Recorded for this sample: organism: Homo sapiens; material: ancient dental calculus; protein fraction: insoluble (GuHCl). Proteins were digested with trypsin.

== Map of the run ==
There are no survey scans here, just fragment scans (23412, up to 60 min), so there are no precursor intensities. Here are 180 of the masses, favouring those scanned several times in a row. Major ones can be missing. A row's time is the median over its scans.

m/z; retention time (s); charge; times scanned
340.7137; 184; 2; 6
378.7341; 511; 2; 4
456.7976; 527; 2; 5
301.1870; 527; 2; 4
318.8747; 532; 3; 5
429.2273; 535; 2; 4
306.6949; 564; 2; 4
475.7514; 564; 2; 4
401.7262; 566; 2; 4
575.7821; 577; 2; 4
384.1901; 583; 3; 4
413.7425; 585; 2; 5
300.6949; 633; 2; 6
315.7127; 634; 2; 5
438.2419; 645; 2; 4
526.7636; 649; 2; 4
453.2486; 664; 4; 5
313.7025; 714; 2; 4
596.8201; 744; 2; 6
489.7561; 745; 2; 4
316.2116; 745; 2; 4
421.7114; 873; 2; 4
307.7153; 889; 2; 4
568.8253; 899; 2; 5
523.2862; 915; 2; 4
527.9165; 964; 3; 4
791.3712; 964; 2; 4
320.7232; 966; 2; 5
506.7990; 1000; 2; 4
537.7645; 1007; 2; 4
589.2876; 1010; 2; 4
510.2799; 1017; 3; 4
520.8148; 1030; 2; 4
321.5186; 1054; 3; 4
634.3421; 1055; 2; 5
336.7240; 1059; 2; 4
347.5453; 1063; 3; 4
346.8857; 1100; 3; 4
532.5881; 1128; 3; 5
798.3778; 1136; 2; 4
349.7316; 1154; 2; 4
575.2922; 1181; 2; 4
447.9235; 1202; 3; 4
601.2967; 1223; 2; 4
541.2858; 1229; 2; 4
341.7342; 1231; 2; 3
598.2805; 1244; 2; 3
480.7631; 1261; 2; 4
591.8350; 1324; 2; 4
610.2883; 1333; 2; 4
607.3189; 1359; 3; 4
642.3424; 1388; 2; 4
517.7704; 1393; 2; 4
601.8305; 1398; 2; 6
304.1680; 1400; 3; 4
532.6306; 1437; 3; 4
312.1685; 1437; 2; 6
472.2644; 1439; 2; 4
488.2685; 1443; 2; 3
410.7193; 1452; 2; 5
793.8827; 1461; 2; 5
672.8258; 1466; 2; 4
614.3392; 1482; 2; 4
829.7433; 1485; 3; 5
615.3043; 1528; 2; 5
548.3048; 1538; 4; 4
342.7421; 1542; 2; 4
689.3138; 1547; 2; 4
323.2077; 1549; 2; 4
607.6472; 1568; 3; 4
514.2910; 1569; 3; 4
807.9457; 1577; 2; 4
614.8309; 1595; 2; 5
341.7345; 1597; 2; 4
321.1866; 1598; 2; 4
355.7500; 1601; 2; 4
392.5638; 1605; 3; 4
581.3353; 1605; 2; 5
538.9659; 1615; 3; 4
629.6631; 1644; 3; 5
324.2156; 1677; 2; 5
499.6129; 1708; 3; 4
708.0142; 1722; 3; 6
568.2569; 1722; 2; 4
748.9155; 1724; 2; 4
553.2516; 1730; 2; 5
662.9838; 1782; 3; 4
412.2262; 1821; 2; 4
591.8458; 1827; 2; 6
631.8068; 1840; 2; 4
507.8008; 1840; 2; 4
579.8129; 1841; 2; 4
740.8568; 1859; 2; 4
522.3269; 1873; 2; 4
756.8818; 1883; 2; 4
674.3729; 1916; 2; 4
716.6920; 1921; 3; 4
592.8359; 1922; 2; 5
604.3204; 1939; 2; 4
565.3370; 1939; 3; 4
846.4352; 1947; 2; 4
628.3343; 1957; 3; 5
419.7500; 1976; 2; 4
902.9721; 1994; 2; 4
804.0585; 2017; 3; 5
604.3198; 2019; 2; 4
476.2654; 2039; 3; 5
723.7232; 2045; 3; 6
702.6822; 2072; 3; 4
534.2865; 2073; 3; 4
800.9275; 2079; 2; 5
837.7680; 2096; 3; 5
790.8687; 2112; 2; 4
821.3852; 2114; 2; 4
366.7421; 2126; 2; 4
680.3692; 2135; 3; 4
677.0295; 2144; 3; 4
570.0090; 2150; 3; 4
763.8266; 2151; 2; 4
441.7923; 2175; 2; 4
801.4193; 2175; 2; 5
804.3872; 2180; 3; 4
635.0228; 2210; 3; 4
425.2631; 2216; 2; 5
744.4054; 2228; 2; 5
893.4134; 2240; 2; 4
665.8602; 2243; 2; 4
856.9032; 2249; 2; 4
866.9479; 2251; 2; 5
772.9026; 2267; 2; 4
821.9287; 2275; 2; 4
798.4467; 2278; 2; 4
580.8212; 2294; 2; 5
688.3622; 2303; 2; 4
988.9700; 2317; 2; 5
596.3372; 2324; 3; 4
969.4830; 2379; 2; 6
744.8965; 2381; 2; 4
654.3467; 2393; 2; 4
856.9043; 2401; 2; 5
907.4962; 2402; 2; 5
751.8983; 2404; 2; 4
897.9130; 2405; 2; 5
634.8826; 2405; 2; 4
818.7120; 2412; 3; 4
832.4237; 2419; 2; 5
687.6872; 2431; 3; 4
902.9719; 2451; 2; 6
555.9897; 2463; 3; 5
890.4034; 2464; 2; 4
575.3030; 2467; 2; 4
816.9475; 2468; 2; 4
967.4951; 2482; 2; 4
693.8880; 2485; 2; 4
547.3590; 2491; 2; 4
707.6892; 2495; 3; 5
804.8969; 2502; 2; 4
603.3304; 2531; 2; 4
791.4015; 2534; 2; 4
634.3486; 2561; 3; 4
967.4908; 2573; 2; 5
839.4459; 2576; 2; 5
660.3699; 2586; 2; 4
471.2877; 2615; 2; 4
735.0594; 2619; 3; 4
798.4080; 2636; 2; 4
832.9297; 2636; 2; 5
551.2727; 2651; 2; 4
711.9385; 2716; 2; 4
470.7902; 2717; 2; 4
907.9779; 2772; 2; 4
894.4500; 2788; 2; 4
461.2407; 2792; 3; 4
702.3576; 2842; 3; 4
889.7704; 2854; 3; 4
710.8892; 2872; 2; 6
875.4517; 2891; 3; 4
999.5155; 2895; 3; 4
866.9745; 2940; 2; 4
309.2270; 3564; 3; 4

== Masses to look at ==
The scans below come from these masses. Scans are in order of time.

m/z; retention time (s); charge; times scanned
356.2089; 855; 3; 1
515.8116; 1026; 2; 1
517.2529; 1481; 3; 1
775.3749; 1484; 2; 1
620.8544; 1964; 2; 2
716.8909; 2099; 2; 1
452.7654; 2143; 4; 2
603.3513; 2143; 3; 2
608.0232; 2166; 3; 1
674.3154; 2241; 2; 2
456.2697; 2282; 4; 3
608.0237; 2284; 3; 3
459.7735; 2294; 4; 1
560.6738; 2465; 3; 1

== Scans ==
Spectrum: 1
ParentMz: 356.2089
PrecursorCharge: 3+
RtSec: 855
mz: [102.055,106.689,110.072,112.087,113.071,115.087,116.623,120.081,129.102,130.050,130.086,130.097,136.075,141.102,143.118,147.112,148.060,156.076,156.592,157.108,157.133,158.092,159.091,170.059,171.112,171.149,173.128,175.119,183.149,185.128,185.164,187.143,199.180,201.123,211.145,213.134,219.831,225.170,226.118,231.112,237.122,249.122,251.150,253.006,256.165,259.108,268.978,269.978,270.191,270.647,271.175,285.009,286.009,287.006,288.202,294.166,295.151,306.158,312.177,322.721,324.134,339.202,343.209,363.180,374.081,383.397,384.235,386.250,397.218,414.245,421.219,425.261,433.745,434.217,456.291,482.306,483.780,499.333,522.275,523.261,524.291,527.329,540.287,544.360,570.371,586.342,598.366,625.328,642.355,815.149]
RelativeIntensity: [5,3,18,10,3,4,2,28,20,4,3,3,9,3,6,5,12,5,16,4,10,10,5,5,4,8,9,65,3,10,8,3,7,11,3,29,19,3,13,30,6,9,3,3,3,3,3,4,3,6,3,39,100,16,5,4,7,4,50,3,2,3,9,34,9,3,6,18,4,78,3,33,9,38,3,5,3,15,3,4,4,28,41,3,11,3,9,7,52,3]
Interpreted peaks: y1 175.12; y2 312.18; y2^2 156.59; y3 425.26; y3^2 213.13; y4 540.29; y4^2 270.65; b2 270.19; b4 414.25; b5 527.33; b6 642.36; y1-18 157.11; y1-17 158.09; y2-18 294.17; y2-17 295.15; y4-18 522.28; y4-17 523.26; b4-17 397.22; b6-17 625.33; a4 386.25; a5 499.33; GL-28 internal 143.12; GL internal 171.11; LS-28 internal 173.13; LS internal 201.12; LH internal 251.15; immonium H 110.07; immonium R-17 112.09
Putative peptide: RLSGLDLHR
Confidence: 0.99
Runners-up: none

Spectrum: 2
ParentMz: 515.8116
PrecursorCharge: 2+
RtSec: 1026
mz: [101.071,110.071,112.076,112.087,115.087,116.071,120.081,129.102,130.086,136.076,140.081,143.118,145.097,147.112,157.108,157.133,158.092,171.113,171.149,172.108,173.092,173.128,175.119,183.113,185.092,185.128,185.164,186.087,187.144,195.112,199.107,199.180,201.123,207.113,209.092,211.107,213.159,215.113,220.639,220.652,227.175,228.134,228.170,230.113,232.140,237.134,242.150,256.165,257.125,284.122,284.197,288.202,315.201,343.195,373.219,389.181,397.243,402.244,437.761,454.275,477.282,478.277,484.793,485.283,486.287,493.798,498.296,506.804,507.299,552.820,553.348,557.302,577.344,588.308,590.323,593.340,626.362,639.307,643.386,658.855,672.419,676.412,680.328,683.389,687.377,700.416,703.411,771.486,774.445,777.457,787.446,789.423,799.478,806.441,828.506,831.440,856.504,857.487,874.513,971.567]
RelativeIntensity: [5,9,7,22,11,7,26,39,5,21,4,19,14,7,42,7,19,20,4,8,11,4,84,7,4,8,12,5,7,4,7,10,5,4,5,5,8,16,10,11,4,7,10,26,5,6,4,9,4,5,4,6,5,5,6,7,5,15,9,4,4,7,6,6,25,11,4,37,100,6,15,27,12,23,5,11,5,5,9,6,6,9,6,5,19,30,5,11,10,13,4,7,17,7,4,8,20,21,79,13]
Interpreted peaks: y1 175.12; y2 232.14; y4 478.28; y5 577.34; y6 676.41; y7 777.46; y8 874.51; y8^2 437.76; b4 454.28; b5 553.35; b6 700.42; b7 799.48; b8 856.50; y1-18 157.11; y1-17 158.09; y2-17 215.11; y8-17 857.49; b2-17 237.13; b6-17 683.39; a6 672.42; a7 771.49; a8 828.51; p-18^2 506.80; p-17^2 507.30; PT-28 internal 171.11; TV-28 internal 173.13; TV-18 internal 183.11; PT internal 199.11; TV internal 201.12; PTVV internal 397.24; immonium R-17 112.09; immonium F 120.08
Putative peptide: RPTVVFVGR
Confidence: 0.99
Runners-up: none

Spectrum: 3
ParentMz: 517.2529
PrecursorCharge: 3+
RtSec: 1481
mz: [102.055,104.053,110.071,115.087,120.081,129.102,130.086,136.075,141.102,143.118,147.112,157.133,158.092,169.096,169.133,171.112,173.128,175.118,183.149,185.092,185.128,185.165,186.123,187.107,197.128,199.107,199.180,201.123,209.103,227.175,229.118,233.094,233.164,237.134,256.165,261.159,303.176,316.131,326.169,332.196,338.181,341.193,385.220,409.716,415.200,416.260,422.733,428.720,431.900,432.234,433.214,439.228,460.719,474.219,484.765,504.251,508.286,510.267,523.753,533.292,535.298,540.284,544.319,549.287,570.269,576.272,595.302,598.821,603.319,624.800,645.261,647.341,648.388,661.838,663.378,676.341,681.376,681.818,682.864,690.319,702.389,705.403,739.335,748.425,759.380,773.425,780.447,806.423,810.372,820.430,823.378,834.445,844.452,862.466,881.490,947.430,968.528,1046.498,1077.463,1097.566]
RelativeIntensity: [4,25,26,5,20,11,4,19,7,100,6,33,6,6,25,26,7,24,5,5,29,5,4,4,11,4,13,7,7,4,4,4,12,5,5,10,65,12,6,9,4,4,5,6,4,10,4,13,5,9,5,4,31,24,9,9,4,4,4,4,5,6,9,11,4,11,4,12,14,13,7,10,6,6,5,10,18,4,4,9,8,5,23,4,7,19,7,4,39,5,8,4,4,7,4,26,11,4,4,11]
Interpreted peaks: y1 175.12; y2 303.18; y5 576.27; y6 739.34; y7 810.37; y8 947.43; y8^2 474.22; y9 1046.50; y9^2 523.75; y11^2 624.80; y12^2 690.32; b2 171.11; b5 504.25; b6 603.32; y1-17 158.09; a2 143.12; TV-28 internal 173.13; TV internal 201.12; HA internal 209.10; MT internal 233.09; VH internal 237.13; TVH internal 338.18; TTVH internal 439.23; immonium M 104.05; immonium H 110.07; immonium Y 136.08
Putative peptide: GLMTTVHAYTGDQR
Confidence: 0.99
Runners-up: none

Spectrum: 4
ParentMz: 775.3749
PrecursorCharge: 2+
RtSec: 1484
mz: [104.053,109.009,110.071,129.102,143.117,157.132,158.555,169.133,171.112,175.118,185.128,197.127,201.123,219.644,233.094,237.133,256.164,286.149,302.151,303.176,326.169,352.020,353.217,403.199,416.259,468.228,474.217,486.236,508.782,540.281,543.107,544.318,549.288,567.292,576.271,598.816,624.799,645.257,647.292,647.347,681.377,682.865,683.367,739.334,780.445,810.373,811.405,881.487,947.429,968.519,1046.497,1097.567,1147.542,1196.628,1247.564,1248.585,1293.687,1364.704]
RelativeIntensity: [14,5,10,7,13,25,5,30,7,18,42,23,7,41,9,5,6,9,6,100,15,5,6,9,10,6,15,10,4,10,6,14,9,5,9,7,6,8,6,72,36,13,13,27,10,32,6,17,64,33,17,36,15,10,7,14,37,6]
The same neutral mass as scan 3, at another charge and at about the same time. Recurring here: scan 3's y2, y5, y6, y7, y8, y8^2, y9 and y11^2.
Interpreted peaks: y1 175.12; y2 303.18; y5 576.27; y6 739.33; y7 810.37; y8 947.43; y8^2 474.22; y9 1046.50; y10 1147.54; y11 1248.59; y11^2 624.80; b2 171.11; b3 302.15; b4 403.20; b8 811.41; b12 1247.56; y2-17 286.15; b5-18 486.24; a2 143.12; TV internal 201.12; MT internal 233.09; VH internal 237.13; immonium M 104.05; immonium H 110.07
Putative peptide: GLMTTVHAYTGDQR
Confidence: 0.99
Runners-up: none

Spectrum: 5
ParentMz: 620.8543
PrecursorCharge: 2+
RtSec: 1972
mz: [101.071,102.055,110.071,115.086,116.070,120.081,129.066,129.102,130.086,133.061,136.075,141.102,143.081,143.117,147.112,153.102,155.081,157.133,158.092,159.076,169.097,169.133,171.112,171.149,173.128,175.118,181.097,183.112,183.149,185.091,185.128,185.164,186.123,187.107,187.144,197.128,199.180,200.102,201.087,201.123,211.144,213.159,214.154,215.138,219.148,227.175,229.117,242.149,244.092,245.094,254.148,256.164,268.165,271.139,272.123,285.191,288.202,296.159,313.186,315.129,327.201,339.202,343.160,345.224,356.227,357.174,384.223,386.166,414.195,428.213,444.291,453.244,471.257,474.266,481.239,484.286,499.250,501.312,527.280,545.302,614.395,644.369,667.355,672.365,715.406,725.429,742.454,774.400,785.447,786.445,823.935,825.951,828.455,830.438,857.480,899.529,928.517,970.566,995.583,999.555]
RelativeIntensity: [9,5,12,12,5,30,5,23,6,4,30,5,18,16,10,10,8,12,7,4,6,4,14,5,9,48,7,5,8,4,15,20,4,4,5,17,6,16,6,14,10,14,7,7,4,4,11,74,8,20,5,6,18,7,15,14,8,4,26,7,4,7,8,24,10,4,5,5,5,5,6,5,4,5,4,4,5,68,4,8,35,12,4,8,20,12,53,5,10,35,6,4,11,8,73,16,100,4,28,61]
Interpreted peaks: y1 175.12; y2 288.20; y3 345.22; y4 444.29; y5 501.31; y6 614.40; y7 742.45; y8 857.48; y9 928.52; y10 999.56; b2 129.07; b3 242.15; b4 313.19; b5 384.22; b6 499.25; y1-17 158.09; y5-17 484.29; y7-17 725.43; b6-18 481.24; a2 101.07; a3 214.15; a4 285.19; a5 356.23; a6 471.26; AA-28 internal 115.09; AA internal 143.08; GL-28 internal 143.12; LA-28 internal 157.13; GL internal 171.11; LA internal 185.13; N[+0.9840]Q internal 244.09; LAA internal 256.16; AN[+0.9840]Q internal 315.13; IGVG internal 327.20; N[+0.9840]QI internal 357.17; AAN[+0.9840]Q internal 386.17; N[+0.9840]QIG internal 414.20; AN[+0.9840]QI internal 428.21
Putative peptide: AGLAAN[+0.9840]QIGVGLR
Confidence: 0.99
Runners-up: none

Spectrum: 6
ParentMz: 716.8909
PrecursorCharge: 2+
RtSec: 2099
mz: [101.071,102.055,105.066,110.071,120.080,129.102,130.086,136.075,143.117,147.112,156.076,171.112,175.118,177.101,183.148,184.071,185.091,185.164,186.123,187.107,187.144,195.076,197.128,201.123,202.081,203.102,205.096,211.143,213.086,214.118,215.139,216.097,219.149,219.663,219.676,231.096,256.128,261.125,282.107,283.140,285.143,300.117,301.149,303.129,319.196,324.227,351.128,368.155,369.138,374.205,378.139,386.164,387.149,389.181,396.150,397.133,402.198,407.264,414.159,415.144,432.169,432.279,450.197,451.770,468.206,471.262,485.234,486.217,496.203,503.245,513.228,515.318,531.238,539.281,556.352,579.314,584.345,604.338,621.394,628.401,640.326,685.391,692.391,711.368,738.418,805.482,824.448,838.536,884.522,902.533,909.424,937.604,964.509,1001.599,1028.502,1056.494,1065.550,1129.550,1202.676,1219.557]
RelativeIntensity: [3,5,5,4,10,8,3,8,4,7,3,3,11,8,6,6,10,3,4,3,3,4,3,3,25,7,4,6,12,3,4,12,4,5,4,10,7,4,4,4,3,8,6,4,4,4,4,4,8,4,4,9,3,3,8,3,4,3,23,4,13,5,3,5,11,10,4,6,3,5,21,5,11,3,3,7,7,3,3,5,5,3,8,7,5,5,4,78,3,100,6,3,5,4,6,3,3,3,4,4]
Interpreted peaks: y1 147.11; y3 319.20; y4 432.28; y5 579.31; y6 692.39; y7 805.48; y8 902.53; y8^2 451.77; y9 1001.60; y11 1202.68; b2 231.10; b4 432.17; b5 531.24; y1-18 129.10; y1-17 130.09; y2-17 201.12; y5-64 515.32; y6-64 628.40; y8-64 838.54; y8-18 884.52; y9-64 937.60; b2-18 213.09; b3-18 300.12; b4-18 414.16; b4-17 415.14; b5-18 513.23; a1 102.06; a2 203.10; a5 503.25; SNV-18 internal 283.14; SNV internal 301.15; TSN internal 303.13; PII internal 324.23; TSNV internal 402.20; PIIM[+15.9949] internal 471.26; PIIM[+15.9949]L internal 584.35; PIIM[+15.9949]LT internal 685.39
Putative peptide: ETSNVPIIM[+15.9949]LTAK
Confidence: 0.99
Runners-up: none

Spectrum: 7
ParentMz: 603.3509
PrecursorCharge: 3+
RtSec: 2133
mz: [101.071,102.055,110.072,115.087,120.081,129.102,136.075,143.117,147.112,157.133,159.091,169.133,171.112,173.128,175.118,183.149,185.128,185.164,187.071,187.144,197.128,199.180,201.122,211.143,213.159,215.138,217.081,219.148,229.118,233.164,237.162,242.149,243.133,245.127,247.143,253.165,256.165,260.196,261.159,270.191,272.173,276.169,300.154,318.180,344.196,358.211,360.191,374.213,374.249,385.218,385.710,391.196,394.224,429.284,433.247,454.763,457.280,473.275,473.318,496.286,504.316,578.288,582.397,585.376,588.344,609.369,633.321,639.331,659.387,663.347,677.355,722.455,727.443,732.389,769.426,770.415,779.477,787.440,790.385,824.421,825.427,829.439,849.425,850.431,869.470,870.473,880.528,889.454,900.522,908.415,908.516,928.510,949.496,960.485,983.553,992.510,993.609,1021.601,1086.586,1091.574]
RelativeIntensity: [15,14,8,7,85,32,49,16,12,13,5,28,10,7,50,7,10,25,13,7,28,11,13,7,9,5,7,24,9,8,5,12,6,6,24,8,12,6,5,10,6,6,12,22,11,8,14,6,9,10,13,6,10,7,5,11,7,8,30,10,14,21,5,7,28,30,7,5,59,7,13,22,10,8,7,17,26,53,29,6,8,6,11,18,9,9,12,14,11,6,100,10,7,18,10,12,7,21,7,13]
Interpreted peaks: y1 175.12; y3 374.25; y4 473.32; y4^2 237.16; y5 588.34; y6 659.39; y7 787.44; y7^2 394.22; y8 900.52; y10 1086.59; b2 270.19; b4 496.29; b5 609.37; b6 722.46; b7 779.48; b8 908.52; b8^2 454.76; b9 1021.60; y7-18 769.43; y7-17 770.42; y7-18^2 385.22; y7-17^2 385.71; b2-17 253.17; a8 880.53; a9 993.61; LGE internal 300.15; PELLGE internal 639.33; immonium Q 101.07; immonium E 102.06
Putative peptide: LRPELLGEIQADVAKR
Confidence: 0.99
Runners-up: none

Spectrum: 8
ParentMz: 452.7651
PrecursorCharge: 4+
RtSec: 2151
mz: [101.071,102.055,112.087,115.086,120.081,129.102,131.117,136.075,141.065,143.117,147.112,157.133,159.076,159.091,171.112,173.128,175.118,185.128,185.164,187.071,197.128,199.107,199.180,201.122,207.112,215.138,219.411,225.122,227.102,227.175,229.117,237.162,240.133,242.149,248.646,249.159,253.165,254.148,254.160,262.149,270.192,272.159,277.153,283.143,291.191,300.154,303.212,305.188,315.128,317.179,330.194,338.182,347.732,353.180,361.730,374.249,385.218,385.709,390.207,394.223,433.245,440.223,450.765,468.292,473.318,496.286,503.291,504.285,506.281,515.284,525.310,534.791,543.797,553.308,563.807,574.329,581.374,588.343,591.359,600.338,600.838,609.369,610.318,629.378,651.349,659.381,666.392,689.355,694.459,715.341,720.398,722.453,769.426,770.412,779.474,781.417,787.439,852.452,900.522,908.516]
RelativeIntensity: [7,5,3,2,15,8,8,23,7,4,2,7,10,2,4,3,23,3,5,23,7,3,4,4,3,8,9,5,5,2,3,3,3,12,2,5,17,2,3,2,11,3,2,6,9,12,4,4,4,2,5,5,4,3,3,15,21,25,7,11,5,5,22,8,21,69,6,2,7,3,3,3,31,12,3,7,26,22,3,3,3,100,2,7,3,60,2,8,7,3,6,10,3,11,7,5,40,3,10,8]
The same neutral mass as scan 7, at another charge and at about the same time. The peaks in common include scan 7's y3, y4, y4^2, y5, y6, y7, y7^2 and y8.
Interpreted peaks: y1 175.12; y2 303.21; y3 374.25; y4 473.32; y4^2 237.16; y5 588.34; y6 659.38; y6^2 330.19; y7 787.44; y7^2 394.22; y8 900.52; y8^2 450.77; y9^2 515.28; y10^2 543.80; y11^2 600.34; b2 270.19; b4 496.29; b4^2 248.65; b5 609.37; b5^2 305.19; b6 722.45; b6^2 361.73; b7 779.47; b8 908.52; y7-18 769.43; y7-17 770.41; y7-18^2 385.22; y7-17^2 385.71; y9-18^2 506.28; y10-18^2 534.79; b2-17 253.17; b4-17^2 240.13; b5-18 591.36; a4 468.29; a5 581.37; a6 694.46; LG-28 internal 143.12; GE-28 internal 159.08; LG internal 171.11; GE internal 187.07; PE-28 internal 199.11; LL-28 internal 199.18; PE internal 227.10; LL internal 227.18; IQ internal 242.15; RP internal 254.16; LGE internal 300.15; QAD internal 315.13; immonium Q 101.07; immonium E 102.06; immonium R-17 112.09; y11^2 isotope 600.84
Putative peptide: LRPELLGEIQADVAKR
Confidence: 0.99
Runners-up: none

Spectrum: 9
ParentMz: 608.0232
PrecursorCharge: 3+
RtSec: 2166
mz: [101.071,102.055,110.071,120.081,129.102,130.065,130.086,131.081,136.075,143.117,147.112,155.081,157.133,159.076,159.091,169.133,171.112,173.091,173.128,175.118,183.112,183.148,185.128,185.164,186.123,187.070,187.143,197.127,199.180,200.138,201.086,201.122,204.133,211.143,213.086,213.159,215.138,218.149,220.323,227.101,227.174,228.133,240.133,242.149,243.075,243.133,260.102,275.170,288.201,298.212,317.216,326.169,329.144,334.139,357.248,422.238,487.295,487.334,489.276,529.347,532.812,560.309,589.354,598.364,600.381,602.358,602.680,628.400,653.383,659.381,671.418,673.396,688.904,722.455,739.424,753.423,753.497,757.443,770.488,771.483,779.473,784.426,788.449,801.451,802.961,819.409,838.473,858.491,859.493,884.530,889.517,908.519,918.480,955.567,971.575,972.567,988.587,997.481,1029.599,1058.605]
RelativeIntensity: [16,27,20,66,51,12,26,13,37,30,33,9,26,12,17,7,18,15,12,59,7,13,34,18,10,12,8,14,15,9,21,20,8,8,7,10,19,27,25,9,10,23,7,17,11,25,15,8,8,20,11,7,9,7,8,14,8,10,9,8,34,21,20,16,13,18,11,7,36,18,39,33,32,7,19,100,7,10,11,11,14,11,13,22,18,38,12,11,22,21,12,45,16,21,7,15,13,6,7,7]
Against scan 8, the neutral mass is about 14.02 Da heavier. Shared peaks include scan 8's b6, b7, b8 and y1. Moved by the same mass: scan 8's y4 to 487.33, y5 to 602.36, y6 to 673.40, y7 to 801.45.
Interpreted peaks: y1 175.12; y4 487.33; y5 602.36; y6 673.40; y7 801.45; b6 722.46; b7 779.47; b8 908.52; b14^2 753.42; y3-17^2 186.12; y7-17 784.43; b4-17^2 240.13; immonium Q 101.07; immonium E 102.06
Putative peptide: LRPELLGEIQADVAK[+14.0157]R
Confidence: 0.80
Runners-up: none

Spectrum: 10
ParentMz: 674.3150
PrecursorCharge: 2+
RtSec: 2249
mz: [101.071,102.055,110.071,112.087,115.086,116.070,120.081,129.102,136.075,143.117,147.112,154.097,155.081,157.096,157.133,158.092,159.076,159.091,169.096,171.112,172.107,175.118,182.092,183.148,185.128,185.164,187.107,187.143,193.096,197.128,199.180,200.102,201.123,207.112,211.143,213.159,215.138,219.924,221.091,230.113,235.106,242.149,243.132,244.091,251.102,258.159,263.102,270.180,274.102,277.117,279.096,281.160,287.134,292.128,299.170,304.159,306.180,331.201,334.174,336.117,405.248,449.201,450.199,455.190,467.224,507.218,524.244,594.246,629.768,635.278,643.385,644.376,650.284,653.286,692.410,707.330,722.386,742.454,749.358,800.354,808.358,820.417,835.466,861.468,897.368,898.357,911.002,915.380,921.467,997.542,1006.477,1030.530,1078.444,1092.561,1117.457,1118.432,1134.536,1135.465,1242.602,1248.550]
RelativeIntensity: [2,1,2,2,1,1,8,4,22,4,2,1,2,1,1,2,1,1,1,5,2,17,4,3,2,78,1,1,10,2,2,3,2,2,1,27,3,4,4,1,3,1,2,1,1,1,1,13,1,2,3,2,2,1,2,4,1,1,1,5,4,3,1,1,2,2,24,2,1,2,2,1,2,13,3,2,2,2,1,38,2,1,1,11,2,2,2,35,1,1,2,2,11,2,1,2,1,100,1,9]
Interpreted peaks: y1 175.12; y2 304.16; y3 467.22; y4 524.24; y5 653.29; y6 800.35; y7 915.38; y8 1078.44; y9 1135.47; y10 1248.55; b2 213.16; b3 270.18; y1-17 158.09; y2-17 287.13; y3-17 450.20; y4-17 507.22; y5-18 635.28; y7-18 897.37; y7-17 898.36; y9-18 1117.46; y9-17 1118.43; a2 185.16; LG-28 internal 143.12; LG internal 171.11; GY-28 internal 193.10; GY internal 221.09; DF-28 internal 235.11; YD-28 internal 251.10; DF internal 263.10; FE internal 277.12; YD internal 279.10; LGY internal 334.17; GYD internal 336.12; LGYD internal 449.20; immonium E 102.06; immonium R-17 112.09; immonium F 120.08; immonium Y 136.08
Putative peptide: VLGYDFEGYER
Confidence: 0.99
Runners-up: none

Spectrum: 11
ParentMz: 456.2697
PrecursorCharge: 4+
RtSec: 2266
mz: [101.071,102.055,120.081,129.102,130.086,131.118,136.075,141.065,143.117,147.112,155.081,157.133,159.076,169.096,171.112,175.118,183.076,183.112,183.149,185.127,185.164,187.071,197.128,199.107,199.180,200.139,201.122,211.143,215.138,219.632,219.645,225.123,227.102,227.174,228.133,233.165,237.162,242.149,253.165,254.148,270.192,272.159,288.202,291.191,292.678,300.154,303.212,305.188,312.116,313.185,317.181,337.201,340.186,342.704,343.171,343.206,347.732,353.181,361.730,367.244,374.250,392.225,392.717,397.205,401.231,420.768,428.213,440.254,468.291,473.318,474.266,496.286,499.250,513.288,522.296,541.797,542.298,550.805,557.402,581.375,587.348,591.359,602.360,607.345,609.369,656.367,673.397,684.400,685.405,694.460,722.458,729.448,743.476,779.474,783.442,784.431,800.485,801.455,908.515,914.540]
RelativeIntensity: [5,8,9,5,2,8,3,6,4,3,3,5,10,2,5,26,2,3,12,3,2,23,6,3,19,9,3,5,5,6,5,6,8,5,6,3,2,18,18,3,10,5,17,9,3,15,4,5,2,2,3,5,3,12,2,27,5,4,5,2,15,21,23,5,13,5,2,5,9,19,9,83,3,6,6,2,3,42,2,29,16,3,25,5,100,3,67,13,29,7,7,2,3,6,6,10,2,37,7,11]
Interpreted peaks: no ion series assigned
Putative peptide: not identified

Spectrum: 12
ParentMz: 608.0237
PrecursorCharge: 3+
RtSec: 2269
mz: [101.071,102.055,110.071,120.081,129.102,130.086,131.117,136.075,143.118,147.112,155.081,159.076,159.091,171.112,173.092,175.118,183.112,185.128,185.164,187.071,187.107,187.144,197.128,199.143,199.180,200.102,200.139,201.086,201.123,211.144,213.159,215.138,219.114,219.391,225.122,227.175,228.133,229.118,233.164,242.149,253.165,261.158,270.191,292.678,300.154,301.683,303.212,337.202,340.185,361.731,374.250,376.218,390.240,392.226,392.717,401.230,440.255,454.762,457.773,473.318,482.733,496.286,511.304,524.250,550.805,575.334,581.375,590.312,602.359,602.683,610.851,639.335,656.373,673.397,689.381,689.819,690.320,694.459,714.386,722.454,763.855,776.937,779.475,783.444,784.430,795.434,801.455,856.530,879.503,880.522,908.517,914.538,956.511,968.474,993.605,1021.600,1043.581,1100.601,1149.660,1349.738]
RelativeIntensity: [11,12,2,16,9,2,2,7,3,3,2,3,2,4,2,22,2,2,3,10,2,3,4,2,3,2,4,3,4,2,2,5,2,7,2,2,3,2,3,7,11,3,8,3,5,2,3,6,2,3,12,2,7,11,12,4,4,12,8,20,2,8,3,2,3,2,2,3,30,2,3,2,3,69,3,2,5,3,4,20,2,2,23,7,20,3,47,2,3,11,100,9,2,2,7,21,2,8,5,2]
Interpreted peaks: no ion series assigned
Putative peptide: no peptide assigned

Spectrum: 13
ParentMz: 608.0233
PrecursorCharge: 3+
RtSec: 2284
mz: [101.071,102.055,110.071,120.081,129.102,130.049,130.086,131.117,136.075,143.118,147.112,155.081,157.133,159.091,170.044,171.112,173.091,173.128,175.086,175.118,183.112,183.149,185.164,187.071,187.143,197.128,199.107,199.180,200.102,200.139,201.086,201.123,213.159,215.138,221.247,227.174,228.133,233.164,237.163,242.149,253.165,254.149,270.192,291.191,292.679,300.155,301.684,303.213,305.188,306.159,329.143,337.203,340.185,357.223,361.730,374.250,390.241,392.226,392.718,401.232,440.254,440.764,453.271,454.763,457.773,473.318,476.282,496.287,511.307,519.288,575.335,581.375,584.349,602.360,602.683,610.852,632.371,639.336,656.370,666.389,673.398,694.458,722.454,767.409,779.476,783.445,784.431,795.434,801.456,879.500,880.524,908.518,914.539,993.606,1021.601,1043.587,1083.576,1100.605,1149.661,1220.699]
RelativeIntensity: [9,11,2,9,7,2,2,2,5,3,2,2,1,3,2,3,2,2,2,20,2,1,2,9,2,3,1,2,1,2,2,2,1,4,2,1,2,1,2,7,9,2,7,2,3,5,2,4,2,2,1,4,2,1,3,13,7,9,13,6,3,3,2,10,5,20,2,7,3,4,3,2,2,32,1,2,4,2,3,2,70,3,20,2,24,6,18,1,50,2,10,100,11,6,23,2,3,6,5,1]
Interpreted peaks: no ion series assigned
Putative peptide: none found

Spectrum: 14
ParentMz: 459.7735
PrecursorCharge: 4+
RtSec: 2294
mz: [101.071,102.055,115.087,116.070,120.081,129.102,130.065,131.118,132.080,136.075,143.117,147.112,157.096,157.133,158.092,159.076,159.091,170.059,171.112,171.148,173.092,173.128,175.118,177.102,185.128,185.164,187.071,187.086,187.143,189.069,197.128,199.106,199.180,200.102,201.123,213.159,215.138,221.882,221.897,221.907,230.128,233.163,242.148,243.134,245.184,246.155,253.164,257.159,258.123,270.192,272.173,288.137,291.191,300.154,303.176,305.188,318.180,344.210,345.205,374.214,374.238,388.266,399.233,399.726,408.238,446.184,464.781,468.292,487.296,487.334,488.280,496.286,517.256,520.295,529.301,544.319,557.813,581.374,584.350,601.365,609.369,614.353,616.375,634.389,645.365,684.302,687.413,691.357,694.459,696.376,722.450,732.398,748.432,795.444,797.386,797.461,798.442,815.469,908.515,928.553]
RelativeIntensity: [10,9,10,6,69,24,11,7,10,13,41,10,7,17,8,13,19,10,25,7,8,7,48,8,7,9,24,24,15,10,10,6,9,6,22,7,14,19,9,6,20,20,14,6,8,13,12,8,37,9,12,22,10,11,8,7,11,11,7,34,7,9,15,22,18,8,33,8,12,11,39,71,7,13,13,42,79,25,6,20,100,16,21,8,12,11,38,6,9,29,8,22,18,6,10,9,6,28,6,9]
Interpreted peaks: no ion series assigned
Putative peptide: no confident match

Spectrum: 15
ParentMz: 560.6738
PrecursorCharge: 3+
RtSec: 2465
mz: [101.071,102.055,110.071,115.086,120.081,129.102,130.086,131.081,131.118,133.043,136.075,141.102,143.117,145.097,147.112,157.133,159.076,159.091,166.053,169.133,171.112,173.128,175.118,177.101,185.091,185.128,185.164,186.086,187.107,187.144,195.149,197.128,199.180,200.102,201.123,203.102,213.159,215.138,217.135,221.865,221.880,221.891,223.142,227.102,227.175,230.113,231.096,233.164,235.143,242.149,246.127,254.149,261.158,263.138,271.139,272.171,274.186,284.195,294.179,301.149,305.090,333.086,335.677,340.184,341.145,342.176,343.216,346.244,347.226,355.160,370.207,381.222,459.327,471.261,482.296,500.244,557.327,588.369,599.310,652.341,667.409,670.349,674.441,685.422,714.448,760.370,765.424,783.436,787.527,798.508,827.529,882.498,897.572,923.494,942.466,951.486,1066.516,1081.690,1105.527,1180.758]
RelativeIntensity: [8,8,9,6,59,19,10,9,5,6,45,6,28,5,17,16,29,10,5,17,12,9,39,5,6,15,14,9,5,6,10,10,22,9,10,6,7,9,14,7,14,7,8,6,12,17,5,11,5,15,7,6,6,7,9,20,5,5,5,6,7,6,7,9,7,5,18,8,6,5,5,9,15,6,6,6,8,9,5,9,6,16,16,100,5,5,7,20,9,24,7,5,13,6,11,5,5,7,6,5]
Interpreted peaks: y1 147.11; y3 346.24; y4 459.33; y5 588.37; y6 685.42; y6^2 343.22; y7 798.51; y8 897.57; y10 1081.69; y11 1180.76; b2 159.08; b3 230.11; b4 301.15; b6 500.24; b7 599.31; b8 670.35; b9 783.44; b10 882.50; y1-18 129.10; y1-17 130.09; y2-17 187.11; y6-18 667.41; b8-18 652.34; b9-18 765.42; a2 131.08; GAA internal 200.10; AVA internal 242.15; AAQ internal 271.14; VAL internal 284.20; IPE internal 340.18; AAQA internal 342.18; AQAV internal 370.21; PELK[+14.0157] internal 482.30; immonium Q 101.07; immonium E 102.06
Putative peptide: TGAAQAVALVIPELK[+14.0157]GK
Confidence: 0.85
Runners-up: none

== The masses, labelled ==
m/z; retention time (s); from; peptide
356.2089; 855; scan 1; RLSGLDLHR
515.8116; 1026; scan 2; RPTVVFVGR
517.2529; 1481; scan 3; GLMTTVHAYTGDQR
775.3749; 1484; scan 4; GLMTTVHAYTGDQR
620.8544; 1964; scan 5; AGLAAN[+0.9840]QIGVGLR
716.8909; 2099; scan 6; ETSNVPIIM[+15.9949]LTAK
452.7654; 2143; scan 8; LRPELLGEIQADVAKR
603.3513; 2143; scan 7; LRPELLGEIQADVAKR
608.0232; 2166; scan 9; LRPELLGEIQADVAK[+14.0157]R (uncertain)
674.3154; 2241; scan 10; VLGYDFEGYER
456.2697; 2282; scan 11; unknown
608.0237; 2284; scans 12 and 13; unknown
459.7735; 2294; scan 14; unknown
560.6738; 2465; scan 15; TGAAQAVALVIPELK[+14.0157]GK